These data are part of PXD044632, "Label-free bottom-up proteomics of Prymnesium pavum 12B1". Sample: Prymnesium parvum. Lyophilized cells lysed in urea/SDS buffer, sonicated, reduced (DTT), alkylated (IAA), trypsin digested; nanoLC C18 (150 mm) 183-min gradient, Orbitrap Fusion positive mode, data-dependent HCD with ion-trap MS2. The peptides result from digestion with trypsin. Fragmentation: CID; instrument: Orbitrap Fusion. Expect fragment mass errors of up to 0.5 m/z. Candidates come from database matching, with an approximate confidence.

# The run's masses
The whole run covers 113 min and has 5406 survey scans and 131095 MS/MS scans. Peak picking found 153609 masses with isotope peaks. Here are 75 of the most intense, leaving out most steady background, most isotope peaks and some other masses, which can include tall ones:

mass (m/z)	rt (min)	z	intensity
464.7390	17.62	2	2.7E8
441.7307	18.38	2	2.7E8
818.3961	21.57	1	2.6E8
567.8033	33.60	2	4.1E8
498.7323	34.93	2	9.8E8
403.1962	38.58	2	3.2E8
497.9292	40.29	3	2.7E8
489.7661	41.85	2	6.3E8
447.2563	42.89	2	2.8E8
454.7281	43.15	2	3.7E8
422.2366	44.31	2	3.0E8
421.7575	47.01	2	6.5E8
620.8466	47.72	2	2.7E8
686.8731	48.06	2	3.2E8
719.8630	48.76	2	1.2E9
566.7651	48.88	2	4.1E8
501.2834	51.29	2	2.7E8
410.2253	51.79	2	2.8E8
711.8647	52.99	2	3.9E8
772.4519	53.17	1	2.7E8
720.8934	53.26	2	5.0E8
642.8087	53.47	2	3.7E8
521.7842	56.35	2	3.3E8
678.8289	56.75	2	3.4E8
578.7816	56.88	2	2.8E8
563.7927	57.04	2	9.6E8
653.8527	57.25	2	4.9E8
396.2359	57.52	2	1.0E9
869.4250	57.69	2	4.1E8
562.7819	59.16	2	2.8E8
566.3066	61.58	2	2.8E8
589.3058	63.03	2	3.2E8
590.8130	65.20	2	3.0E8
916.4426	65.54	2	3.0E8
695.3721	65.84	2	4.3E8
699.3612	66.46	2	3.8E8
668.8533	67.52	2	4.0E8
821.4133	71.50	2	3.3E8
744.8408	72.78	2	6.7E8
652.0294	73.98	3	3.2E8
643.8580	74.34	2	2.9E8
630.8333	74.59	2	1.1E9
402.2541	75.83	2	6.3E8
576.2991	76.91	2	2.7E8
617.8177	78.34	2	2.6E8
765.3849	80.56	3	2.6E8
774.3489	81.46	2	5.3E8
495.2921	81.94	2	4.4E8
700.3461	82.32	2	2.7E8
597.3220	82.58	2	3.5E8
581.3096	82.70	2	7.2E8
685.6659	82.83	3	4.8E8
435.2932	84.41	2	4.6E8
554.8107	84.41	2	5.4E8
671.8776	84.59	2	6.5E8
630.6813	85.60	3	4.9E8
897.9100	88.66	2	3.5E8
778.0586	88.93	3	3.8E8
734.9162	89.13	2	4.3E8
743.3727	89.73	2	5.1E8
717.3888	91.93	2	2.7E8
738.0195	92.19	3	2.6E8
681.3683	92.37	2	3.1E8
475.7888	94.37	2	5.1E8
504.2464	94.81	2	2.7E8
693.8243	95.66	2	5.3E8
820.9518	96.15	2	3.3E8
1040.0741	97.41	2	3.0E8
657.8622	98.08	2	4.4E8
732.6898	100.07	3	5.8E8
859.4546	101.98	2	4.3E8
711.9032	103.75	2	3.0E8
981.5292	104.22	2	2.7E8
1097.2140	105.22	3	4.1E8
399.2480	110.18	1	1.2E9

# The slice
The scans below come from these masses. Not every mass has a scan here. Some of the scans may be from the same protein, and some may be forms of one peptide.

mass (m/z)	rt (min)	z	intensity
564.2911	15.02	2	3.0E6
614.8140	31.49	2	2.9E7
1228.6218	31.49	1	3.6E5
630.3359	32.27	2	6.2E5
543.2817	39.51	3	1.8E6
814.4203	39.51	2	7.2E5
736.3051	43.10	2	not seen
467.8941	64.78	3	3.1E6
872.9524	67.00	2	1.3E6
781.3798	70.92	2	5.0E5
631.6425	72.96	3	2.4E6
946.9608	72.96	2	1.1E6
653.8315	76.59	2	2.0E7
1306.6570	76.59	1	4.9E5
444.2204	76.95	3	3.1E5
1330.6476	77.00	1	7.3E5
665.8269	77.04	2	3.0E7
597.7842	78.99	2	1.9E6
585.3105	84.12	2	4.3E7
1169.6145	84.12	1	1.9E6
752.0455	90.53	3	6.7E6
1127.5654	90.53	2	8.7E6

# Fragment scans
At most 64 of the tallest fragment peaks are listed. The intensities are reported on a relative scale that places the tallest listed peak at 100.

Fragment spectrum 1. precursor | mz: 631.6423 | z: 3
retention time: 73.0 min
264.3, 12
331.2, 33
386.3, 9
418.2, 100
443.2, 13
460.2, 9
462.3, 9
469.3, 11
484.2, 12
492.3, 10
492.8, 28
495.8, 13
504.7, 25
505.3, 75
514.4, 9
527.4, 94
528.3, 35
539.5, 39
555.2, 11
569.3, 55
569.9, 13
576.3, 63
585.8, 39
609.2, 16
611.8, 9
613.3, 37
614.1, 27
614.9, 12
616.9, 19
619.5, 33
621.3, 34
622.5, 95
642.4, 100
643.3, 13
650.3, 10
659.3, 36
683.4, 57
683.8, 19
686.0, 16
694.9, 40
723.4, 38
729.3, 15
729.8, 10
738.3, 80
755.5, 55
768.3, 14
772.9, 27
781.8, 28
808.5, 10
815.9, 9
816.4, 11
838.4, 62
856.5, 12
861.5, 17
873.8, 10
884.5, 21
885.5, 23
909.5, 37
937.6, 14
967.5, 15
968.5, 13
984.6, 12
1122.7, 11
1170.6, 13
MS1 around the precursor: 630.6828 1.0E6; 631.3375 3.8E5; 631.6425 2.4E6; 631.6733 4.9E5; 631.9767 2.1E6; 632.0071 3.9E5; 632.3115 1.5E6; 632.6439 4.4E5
Matched peaks: 331.2 is y3, 418.2 is y4, 443.2 is b8²⁺, 492.8 is b9²⁺, 504.7 is y10²⁺, 505.3 is y5, 514.4 is a5, 576.3 is y6, 585.8 is b11²⁺, 659.3 is b12²⁺, 686.0 is b13-H2O²⁺, 694.9 is b13²⁺, 723.4 is y7, 738.3 is b14²⁺, 772.9 is b15-H2O²⁺, 781.8 is b15²⁺, 838.4 is y8, 885.5 is b8, 909.5 is y9, 984.6 is b9, 1170.6 is b11
Best match: KLENGDIDVADFASSPSK
Assignment confidence: near certain, 99%
Source protein: enoyl-[acyl-carrier-protein] reductase (AB1Y20_017248, A0AB34JLX0)

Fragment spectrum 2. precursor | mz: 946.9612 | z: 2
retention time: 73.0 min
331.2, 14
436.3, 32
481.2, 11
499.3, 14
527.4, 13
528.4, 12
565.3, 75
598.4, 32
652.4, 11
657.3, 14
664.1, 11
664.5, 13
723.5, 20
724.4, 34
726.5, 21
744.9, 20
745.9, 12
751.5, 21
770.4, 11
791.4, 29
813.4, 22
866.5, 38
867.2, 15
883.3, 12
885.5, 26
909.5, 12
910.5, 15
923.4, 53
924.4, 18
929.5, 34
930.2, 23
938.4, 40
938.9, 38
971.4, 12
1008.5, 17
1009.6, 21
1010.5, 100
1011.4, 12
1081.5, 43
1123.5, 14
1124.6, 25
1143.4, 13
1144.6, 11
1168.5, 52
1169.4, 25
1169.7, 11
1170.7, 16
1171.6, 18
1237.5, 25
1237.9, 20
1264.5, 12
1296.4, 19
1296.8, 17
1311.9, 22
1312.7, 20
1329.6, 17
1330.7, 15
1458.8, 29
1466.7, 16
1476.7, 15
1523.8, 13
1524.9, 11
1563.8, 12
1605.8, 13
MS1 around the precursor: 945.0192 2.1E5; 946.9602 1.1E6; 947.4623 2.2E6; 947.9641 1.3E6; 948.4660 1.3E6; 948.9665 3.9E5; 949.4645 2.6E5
Same neutral mass as scan 1, in a different charge state and at about the same time. The peaks in common include that scan's b8, b11, y3, y7 and y9.
Matched peaks: 331.2 is y3, 657.3 is b6, 723.5 is y7, 770.4 is b7, 885.5 is b8, 909.5 is y9, 938.4 is prec-H2O²⁺, 938.9 is prec-NH3²⁺, 1008.5 is y10, 1123.5 is y11, 1170.7 is b11, 1458.8 is b14-NH3
Best match: KLENGDIDVADFASSPSK
Assignment confidence: very likely, 90%
Source protein: enoyl-[acyl-carrier-protein] reductase (AB1Y20_017248, A0AB34JLX0)

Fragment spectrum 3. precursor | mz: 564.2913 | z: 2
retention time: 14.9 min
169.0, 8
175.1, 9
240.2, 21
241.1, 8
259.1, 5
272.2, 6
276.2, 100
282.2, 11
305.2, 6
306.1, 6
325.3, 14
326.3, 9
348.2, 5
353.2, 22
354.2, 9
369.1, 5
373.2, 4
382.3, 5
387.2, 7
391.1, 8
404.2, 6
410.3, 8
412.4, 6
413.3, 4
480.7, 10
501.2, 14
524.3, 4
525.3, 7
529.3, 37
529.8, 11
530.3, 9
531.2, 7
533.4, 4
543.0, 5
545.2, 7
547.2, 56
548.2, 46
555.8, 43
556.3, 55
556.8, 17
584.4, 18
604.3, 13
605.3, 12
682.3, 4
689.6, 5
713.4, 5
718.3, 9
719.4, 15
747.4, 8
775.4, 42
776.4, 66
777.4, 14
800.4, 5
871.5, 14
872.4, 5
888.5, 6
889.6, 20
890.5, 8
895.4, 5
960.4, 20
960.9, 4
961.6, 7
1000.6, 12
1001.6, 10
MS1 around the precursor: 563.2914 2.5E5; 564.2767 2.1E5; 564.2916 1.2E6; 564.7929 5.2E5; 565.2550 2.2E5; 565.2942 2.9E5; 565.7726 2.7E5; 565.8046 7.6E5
Matched peaks: 169.0 is b2, 240.2 is b3, 305.2 is y3, 325.3 is a4, 353.2 is b4, 382.3 is a5, 410.3 is b5, 524.3 is b6, 547.2 is y6, 555.8 is prec-H2O²⁺, 604.3 is y7, 718.3 is y8, 775.4 is y9, 871.5 is y10-NH3, 872.4 is y10-NH3 iso1, 888.5 is y10
Best match: APALGNGGGQASK
Assignment confidence: near certain, 99%
Source protein: enoyl-[acyl-carrier-protein] reductase (AB1Y20_017248, A0AB34JLX0)

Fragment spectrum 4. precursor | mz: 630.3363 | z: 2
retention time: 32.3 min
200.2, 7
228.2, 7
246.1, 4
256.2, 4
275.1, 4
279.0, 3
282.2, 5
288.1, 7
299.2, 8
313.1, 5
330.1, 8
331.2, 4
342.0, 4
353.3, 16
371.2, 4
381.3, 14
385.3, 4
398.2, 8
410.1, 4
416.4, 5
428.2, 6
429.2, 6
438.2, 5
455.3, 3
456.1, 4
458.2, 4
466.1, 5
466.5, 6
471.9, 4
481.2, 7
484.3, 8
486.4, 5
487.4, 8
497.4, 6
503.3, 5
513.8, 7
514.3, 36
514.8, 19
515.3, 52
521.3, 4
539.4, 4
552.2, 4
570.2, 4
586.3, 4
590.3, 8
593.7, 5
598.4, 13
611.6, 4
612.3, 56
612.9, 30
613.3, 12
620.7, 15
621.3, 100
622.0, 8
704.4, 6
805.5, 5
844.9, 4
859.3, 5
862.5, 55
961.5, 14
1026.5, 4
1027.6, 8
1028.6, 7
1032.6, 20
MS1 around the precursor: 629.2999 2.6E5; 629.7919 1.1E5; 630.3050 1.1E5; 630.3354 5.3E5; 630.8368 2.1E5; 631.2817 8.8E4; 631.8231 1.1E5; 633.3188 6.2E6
Matched peaks: 200.2 is a2, 228.2 is b2, 282.2 is b3-NH3, 288.1 is y2, 299.2 is b3, 381.3 is b4-NH3, 398.2 is b4, 416.4 is y3, 438.2 is b5-NH3, 455.3 is b5, 486.4 is y4-NH3, 503.3 is y4, 539.4 is b6-NH3, 590.3 is y5, 621.3 is prec-H2O²⁺, 704.4 is y6, 805.5 is y7, 862.5 is y8, 961.5 is y9, 1032.6 is y10
Best match: QVAVGTNSSQIR
Assignment confidence: near certain, 99%
Source protein: U3 small nucleolar RNA-associated protein 13 C-terminal domain-containing protein (AB1Y20_017074, A0AB34IAE4)

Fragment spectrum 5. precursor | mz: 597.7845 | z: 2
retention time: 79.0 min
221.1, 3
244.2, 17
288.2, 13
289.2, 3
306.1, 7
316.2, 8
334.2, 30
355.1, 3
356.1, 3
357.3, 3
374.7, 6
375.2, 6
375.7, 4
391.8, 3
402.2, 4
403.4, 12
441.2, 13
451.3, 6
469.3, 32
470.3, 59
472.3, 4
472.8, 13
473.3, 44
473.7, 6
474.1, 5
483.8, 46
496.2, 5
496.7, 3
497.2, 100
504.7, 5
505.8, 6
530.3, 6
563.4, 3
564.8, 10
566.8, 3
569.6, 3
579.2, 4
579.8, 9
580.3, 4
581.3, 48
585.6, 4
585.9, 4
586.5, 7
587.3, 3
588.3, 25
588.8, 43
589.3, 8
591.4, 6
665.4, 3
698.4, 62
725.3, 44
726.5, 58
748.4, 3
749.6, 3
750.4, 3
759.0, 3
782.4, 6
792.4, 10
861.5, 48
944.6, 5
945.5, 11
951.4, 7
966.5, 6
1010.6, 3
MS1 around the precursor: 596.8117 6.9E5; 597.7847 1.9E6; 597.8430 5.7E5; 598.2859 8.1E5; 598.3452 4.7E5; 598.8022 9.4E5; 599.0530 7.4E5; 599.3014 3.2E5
Matched peaks: none made
Best match: none found

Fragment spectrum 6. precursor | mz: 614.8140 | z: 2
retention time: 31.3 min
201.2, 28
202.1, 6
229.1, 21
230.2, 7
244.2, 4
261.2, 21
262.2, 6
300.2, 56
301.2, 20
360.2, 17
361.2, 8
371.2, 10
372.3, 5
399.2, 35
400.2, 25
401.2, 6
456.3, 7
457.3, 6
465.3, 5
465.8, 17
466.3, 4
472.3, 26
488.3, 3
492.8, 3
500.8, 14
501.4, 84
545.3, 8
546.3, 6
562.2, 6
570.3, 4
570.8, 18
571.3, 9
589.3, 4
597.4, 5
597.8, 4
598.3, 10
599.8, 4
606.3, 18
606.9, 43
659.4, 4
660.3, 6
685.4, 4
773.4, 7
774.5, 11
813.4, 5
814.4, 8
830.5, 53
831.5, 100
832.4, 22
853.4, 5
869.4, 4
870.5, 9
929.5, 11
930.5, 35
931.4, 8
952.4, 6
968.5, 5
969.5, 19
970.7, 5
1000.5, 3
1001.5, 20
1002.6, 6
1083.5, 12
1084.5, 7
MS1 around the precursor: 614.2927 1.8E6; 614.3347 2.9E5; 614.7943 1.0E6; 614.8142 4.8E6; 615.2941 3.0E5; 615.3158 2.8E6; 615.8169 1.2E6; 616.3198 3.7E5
Matched peaks: 201.2 is a2, 229.1 is b2, 244.2 is y2-NH3, 261.2 is y2, 300.2 is b3, 360.2 is y3, 371.2 is a4, 399.2 is b4, 456.3 is b5, 465.3 is y9²⁺, 488.3 is y4, 500.8 is y10²⁺, 545.3 is y5, 570.3 is b6, 659.4 is y6, 773.4 is y7, 813.4 is y8-NH3, 830.5 is y8, 869.4 is b9, 929.5 is y9, 968.5 is b10, 1000.5 is y10
Best match: DIAVGNNGQVNK
Assignment confidence: near certain, 99%
Source protein: VCBS repeat-containing protein (AB1Y20_021665, A0AB34JKC1)

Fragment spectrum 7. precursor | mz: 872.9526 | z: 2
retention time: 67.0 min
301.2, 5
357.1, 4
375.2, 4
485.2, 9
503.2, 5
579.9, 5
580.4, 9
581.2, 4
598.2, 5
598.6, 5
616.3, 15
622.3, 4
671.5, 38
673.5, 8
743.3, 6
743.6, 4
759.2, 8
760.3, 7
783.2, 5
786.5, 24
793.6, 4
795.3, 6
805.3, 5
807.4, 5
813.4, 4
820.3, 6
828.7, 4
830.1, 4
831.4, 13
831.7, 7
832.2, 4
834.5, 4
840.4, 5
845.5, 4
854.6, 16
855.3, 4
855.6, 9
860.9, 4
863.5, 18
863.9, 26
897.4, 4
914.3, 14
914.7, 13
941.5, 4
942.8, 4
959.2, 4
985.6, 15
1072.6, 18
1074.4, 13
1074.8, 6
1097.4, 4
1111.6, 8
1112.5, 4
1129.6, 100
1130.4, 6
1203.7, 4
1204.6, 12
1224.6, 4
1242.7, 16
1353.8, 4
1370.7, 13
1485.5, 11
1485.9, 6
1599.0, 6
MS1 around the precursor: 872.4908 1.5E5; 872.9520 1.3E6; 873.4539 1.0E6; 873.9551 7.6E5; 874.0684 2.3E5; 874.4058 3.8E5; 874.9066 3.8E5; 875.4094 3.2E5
Matched peaks: 357.1 is b4-H2O, 375.2 is b4, 485.2 is b5-H2O, 503.2 is b5, 598.2 is b6-H2O, 616.3 is b6, 671.5 is y6, 673.5 is b7, 743.3 is b8-NH3, 786.5 is y7, 813.4 is b9-H2O, 831.4 is b9, 863.9 is prec-H2O²⁺, 897.4 is y8-NH3, 914.3 is y8, 941.5 is b10-H2O, 985.6 is y9, 1072.6 is y10, 1074.4 is b11, 1111.6 is y11-H2O, 1129.6 is y11, 1224.6 is y12-H2O, 1242.7 is y12, 1353.8 is y13-NH3, 1370.7 is y13, 1485.5 is b15, 1599.0 is b16
Best match: STSVQIGSAQDPTNVIK
Assignment confidence: near certain, 99%
Source protein: VCBS repeat-containing protein (AB1Y20_021665, A0AB34JKC1)

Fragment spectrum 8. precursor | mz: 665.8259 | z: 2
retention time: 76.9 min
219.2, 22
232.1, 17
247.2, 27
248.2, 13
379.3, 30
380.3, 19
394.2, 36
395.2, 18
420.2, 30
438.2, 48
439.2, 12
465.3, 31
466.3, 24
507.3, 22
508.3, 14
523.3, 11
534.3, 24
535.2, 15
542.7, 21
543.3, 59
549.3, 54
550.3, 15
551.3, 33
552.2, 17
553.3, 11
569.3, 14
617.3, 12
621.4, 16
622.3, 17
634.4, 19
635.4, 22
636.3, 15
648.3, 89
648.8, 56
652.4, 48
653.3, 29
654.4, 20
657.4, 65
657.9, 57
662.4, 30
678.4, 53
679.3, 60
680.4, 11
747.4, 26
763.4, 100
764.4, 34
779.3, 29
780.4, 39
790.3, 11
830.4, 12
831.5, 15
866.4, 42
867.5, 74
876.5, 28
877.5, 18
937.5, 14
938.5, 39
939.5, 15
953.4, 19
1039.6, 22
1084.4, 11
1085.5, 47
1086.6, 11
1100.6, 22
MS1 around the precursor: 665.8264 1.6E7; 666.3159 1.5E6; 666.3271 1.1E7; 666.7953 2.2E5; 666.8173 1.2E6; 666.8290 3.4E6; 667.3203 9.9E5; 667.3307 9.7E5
Matched peaks: 219.2 is a2, 232.1 is y2, 247.2 is b2, 379.3 is y3, 394.2 is b3, 465.3 is b4, 507.3 is y4, 534.3 is b5-H2O, 543.3 is y10²⁺, 552.2 is b5, 621.4 is y5, 635.4 is b6-H2O, 678.4 is y6, 779.3 is y7, 866.4 is y8, 937.5 is y9, 1084.4 is y10
Best match: VFFASTGNQFGR
Assignment confidence: near certain, 99%
Source protein: VCBS repeat-containing protein (AB1Y20_021665, A0AB34JKC1)

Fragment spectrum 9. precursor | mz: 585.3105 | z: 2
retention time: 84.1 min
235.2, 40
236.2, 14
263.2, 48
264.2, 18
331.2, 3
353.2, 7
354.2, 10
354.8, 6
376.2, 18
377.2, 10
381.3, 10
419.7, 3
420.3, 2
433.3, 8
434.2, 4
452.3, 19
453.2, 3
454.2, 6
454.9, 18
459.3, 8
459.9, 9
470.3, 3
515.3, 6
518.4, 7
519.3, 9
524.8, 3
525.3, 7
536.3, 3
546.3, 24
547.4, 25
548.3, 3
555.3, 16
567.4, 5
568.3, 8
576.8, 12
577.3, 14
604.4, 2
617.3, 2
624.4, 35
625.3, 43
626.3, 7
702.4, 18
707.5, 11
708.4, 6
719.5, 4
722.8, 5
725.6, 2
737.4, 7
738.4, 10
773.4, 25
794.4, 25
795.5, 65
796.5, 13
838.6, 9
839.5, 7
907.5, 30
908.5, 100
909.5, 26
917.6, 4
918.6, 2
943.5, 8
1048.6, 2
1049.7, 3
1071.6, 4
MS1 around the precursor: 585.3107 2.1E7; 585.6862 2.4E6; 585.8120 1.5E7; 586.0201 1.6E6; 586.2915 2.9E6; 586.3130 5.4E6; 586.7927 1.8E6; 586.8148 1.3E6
Matched peaks: 235.2 is a2, 263.2 is b2, 376.2 is b3, 433.3 is b4, 452.3 is y4, 453.2 is y4 iso1, 518.4 is a5, 546.3 is b5, 567.4 is y5, 624.4 is y6, 719.5 is y7-H2O, 737.4 is y7, 794.4 is y8, 907.5 is y9
Best match: VYLGLGDGTFK
Assignment confidence: near certain, 99%
Source protein: VCBS repeat-containing protein (AB1Y20_021665, A0AB34JKC1)

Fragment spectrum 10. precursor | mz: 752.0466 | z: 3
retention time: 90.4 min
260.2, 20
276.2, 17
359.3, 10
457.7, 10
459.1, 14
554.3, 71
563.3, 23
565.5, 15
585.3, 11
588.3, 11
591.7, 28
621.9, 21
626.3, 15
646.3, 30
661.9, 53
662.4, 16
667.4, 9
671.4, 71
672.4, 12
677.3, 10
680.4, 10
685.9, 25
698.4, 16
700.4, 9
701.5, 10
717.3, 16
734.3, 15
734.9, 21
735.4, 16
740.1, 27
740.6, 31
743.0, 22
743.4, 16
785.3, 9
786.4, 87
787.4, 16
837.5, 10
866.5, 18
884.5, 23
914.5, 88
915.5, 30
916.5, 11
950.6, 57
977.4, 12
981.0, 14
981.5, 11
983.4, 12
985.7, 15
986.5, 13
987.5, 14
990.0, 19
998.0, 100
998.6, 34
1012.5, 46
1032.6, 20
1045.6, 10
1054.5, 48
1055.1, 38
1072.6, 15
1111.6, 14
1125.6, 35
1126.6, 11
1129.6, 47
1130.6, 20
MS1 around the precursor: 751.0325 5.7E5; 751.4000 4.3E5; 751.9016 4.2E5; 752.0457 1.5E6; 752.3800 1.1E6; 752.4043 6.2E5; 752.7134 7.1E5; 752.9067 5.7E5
Compared with scan 7, this peptide measures about 509.23 Da heavier. The peaks in common include that scan's y6, y7, y8, y9, y10 and y11. Shifted by that mass: scan 7's b4 to 884.5 (b8 here), b5 to 1012.5 (b9 here), b6 to 1125.6 (b10 here).
Matched peaks: 260.2 is y2, 276.2 is b2, 359.3 is y3, 554.3 is b10-H2O²⁺, 563.3 is b10²⁺, 565.5 is y11²⁺, 591.7 is b11²⁺, 621.9 is y12²⁺, 626.3 is b12-H2O²⁺, 661.9 is b13-H2O²⁺, 671.4 is y6, 672.4 is y6 iso1, 680.4 is b6-H2O, 685.9 is y13²⁺, 698.4 is b6, 734.9 is b14²⁺, 785.3 is b7, 786.4 is y7, 787.4 is y7 iso1, 866.5 is b8-H2O, 884.5 is b8, 914.5 is y8, 915.5 is y8 iso1, 985.7 is y9, 990.0 is y19²⁺, 998.0 is b19²⁺, 1012.5 is b9, 1054.5 is b20²⁺ or y20²⁺, 1072.6 is y10, 1111.6 is y11-H2O, 1125.6 is b10, 1126.6 is b10 iso1, 1129.6 is y11, 1130.6 is y11 iso1
Best match: FQSFSTSVQIGSAQDPTNVIK
Assignment confidence: near certain, 99%
Source protein: VCBS repeat-containing protein (AB1Y20_021665, A0AB34JKC1)

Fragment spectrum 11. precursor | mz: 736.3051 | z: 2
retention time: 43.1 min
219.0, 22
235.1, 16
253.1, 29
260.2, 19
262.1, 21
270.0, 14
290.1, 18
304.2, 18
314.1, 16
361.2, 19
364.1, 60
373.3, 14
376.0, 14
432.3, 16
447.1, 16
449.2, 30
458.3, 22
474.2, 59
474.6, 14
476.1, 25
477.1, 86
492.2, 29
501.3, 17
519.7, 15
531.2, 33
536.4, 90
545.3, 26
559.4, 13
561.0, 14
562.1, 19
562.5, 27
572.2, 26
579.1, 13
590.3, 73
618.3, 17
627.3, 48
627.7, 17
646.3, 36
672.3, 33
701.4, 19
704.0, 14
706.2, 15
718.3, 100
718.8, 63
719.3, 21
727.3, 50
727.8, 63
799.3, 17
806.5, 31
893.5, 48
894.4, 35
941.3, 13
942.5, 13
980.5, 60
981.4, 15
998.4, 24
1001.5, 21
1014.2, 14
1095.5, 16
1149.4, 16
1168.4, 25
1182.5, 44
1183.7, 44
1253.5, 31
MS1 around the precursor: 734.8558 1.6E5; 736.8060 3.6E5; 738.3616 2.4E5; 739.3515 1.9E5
Matched peaks: 219.0 is b2, 262.1 is a3, 290.1 is b3, 304.2 is y2, 447.1 is y8²⁺, 474.2 is y4, 492.2 is b5, 531.2 is y5, 579.1 is b6, 627.3 is y12²⁺, 646.3 is y6, 727.3 is prec-H2O²⁺, 806.5 is y7, 893.5 is y8, 941.3 is b9, 980.5 is y9, 981.4 is y9 iso1, 998.4 is b10, 1095.5 is y10, 1168.4 is b12, 1182.5 is y11, 1253.5 is y12
Best match: FAASDSSC(cam)DGGLER
Assignment confidence: near certain, 99%
Source protein: Glycoside hydrolase family 31 N-terminal domain-containing protein (AB1Y20_015772, A0AB34JZG0)

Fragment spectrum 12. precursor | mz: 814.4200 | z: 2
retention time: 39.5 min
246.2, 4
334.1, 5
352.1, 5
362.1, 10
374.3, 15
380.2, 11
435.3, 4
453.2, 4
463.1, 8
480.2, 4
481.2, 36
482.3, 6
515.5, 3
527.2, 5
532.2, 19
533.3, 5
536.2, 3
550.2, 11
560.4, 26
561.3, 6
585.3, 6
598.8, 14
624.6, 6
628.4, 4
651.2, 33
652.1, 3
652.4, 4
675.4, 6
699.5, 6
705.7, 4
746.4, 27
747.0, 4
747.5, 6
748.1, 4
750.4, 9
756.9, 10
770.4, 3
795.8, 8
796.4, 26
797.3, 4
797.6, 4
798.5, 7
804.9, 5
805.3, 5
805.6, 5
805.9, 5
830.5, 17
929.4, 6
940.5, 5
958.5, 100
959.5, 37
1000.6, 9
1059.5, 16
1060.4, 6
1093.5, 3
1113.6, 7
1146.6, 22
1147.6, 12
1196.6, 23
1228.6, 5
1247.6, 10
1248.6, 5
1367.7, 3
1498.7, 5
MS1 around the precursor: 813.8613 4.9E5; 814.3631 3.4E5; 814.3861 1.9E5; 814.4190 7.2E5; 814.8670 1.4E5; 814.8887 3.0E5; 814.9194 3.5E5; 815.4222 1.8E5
Relative to scan 6, the neutral mass is about 399.21 Da heavier. Recurring here: that scan's y8, y9 and y10. Shifted by that mass: that scan's b2 to 628.4 (b6 here), b3 to 699.5 (b7 here), b4 to 798.5 (b8 here), b10 to 1367.7 (b14 here).
Matched peaks: 515.5 is b5, 628.4 is b6, 699.5 is b7, 756.9 is y15²⁺, 798.5 is b8, 805.6 is prec-H2O²⁺, 830.5 is y8, 929.4 is y9, 1000.6 is y10, 1113.6 is y11, 1228.6 is y12, 1367.7 is b14
Best match: DGVKDIAVGNNGQVNK
Assignment confidence: very likely, 90%
Source protein: VCBS repeat-containing protein (AB1Y20_021665, A0AB34JKC1)

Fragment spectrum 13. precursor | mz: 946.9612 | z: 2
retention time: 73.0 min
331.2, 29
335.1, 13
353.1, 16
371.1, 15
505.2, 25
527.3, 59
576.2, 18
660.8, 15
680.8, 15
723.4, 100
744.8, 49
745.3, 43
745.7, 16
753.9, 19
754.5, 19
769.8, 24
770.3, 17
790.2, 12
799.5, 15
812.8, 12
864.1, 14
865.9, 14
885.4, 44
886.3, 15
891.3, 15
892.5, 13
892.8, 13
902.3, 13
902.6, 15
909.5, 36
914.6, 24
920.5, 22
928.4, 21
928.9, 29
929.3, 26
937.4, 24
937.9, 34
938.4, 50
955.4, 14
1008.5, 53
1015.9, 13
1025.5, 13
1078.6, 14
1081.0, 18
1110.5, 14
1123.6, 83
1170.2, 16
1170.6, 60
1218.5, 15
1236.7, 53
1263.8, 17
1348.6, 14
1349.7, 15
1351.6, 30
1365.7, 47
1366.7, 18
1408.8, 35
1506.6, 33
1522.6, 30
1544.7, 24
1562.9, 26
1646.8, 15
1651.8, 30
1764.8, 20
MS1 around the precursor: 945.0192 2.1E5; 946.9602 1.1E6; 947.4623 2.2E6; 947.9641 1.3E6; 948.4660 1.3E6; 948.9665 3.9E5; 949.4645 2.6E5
Same precursor as scan 2 and at about the same time. Recurring here: that scan's b7, b8, b11, y3, y7, y9, y10 and y11.
Matched peaks: 331.2 is y3, 505.2 is y5, 723.4 is y7, 770.3 is b7, 885.4 is b8, 886.3 is b8 iso1, 892.5 is y9-NH3, 909.5 is y9, 938.4 is prec-H2O²⁺, 1008.5 is y10, 1123.6 is y11, 1170.6 is b11, 1236.7 is y12, 1351.6 is y13, 1408.8 is y14, 1522.6 is y15, 1544.7 is b15-H2O, 1562.9 is b15, 1651.8 is y16, 1764.8 is y17
Best match: KLENGDIDVADFASSPSK
Assignment confidence: near certain, 99%
Source protein: enoyl-[acyl-carrier-protein] reductase (AB1Y20_017248, A0AB34JLX0)

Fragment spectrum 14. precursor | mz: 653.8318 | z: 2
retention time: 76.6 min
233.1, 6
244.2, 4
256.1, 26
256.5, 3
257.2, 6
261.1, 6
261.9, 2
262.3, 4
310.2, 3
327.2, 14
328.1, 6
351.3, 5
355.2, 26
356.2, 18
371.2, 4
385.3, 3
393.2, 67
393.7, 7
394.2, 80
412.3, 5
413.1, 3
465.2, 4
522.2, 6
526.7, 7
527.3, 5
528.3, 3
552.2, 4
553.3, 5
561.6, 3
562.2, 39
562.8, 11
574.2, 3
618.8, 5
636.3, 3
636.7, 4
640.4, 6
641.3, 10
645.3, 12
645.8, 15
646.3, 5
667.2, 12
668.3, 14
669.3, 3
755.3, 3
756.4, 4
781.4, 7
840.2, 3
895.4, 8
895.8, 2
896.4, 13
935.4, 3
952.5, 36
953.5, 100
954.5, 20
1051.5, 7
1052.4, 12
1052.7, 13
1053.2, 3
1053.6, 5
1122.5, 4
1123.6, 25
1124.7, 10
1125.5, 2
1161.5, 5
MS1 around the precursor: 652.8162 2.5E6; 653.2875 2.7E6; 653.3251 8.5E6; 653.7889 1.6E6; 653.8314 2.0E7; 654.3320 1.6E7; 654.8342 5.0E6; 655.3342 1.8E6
Matched peaks: 256.1 is b3, 327.2 is a4, 351.3 is y3, 355.2 is b4, 394.2 is b5-H2O, 412.3 is b5, 465.2 is y4, 527.3 is b6, 552.2 is y5, 562.2 is y11²⁺, 640.4 is b7, 645.8 is prec-NH3²⁺, 667.2 is y6, 755.3 is b8, 895.4 is y8, 935.4 is y9-NH3, 952.5 is y9, 1051.5 is y10, 1122.5 is y11
Best match: AIAVGDLDSNGFK
Assignment confidence: near certain, 99%
Source protein: VCBS repeat-containing protein (AB1Y20_021665, A0AB34JKC1)

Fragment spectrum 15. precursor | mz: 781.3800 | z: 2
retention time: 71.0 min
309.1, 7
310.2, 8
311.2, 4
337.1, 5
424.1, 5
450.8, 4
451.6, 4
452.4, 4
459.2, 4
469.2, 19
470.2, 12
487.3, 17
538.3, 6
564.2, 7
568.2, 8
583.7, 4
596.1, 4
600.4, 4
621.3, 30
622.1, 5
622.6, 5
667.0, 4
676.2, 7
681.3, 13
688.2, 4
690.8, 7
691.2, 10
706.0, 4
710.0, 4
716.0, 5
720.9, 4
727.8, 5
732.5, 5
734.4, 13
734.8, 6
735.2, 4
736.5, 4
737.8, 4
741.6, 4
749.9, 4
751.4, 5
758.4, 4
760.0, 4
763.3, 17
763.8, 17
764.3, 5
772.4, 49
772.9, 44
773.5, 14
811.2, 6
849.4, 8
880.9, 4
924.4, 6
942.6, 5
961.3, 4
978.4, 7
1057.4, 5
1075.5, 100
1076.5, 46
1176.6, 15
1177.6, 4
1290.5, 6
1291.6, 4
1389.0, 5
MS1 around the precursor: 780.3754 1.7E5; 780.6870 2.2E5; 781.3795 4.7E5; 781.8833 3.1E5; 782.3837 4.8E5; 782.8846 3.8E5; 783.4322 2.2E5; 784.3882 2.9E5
Matched peaks: 459.2 is a5, 469.2 is b5-H2O, 487.3 is b5, 538.3 is y11²⁺, 564.2 is y6, 621.3 is y7, 681.3 is y14²⁺, 734.4 is y8, 772.4 is prec-H2O²⁺, 849.4 is y9, 924.4 is b9-NH3, 961.3 is y10-NH3, 978.4 is y10, 1057.4 is y11-H2O, 1075.5 is y11, 1076.5 is y11 iso1, 1176.6 is y12, 1177.6 is y12 iso1
Best match: LSANTPEDLGGGGAFR
Assignment confidence: near certain, 99%
Source protein: Uncharacterized protein (AB1Y20_015295, A0AB34JXD6)

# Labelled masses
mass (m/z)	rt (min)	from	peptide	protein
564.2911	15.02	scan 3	APALGNGGGQASK	enoyl-[acyl-carrier-protein] reductase (A0AB34JLX0)
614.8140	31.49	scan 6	DIAVGNNGQVNK	VCBS repeat-containing protein (A0AB34JKC1)
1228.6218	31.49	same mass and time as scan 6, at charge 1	DIAVGNNGQVNK	VCBS repeat-containing protein (A0AB34JKC1)
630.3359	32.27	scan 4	QVAVGTNSSQIR	U3 small nucleolar RNA-associated protein 13 C-terminal domain-containing protein (A0AB34IAE4)
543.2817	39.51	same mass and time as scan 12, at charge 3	DGVKDIAVGNNGQVNK	VCBS repeat-containing protein (A0AB34JKC1)
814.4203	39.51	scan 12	DGVKDIAVGNNGQVNK	VCBS repeat-containing protein (A0AB34JKC1)
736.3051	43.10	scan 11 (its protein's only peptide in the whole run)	FAASDSSC(cam)DGGLER	Glycoside hydrolase family 31 N-terminal domain-containing protein (A0AB34JZG0) (rests on one peptide)
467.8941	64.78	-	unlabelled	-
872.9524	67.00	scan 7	STSVQIGSAQDPTNVIK	VCBS repeat-containing protein (A0AB34JKC1)
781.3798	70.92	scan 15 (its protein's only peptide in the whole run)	LSANTPEDLGGGGAFR	Uncharacterized protein (A0AB34JXD6) (rests on one peptide)
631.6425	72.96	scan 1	KLENGDIDVADFASSPSK	enoyl-[acyl-carrier-protein] reductase (A0AB34JLX0)
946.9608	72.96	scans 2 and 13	KLENGDIDVADFASSPSK	enoyl-[acyl-carrier-protein] reductase (A0AB34JLX0)
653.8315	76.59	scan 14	AIAVGDLDSNGFK	VCBS repeat-containing protein (A0AB34JKC1)
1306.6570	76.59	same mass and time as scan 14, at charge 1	AIAVGDLDSNGFK	VCBS repeat-containing protein (A0AB34JKC1)
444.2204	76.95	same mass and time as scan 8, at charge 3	VFFASTGNQFGR	VCBS repeat-containing protein (A0AB34JKC1)
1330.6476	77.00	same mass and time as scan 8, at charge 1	VFFASTGNQFGR	VCBS repeat-containing protein (A0AB34JKC1)
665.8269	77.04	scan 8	VFFASTGNQFGR	VCBS repeat-containing protein (A0AB34JKC1)
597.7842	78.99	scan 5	unlabelled	-
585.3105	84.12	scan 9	VYLGLGDGTFK	VCBS repeat-containing protein (A0AB34JKC1)
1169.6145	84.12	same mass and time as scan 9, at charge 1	VYLGLGDGTFK	VCBS repeat-containing protein (A0AB34JKC1)
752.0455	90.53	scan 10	FQSFSTSVQIGSAQDPTNVIK	VCBS repeat-containing protein (A0AB34JKC1)
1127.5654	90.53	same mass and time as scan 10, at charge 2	FQSFSTSVQIGSAQDPTNVIK	VCBS repeat-containing protein (A0AB34JKC1)

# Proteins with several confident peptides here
- Scans 1, 2, 3 and 13: 2 peptides of enoyl-[acyl-carrier-protein] reductase (AB1Y20_017248, A0AB34JLX0). These scans cover residues 586-616 of its 687 residues.
- Scans 6, 7, 8, 9, 10, 12 and 14: 7 peptides of VCBS repeat-containing protein (AB1Y20_021665, A0AB34JKC1). These scans cover residues 270-281, 514-534, 743-755, 909-924 and 1034-1044 of its 1540 residues.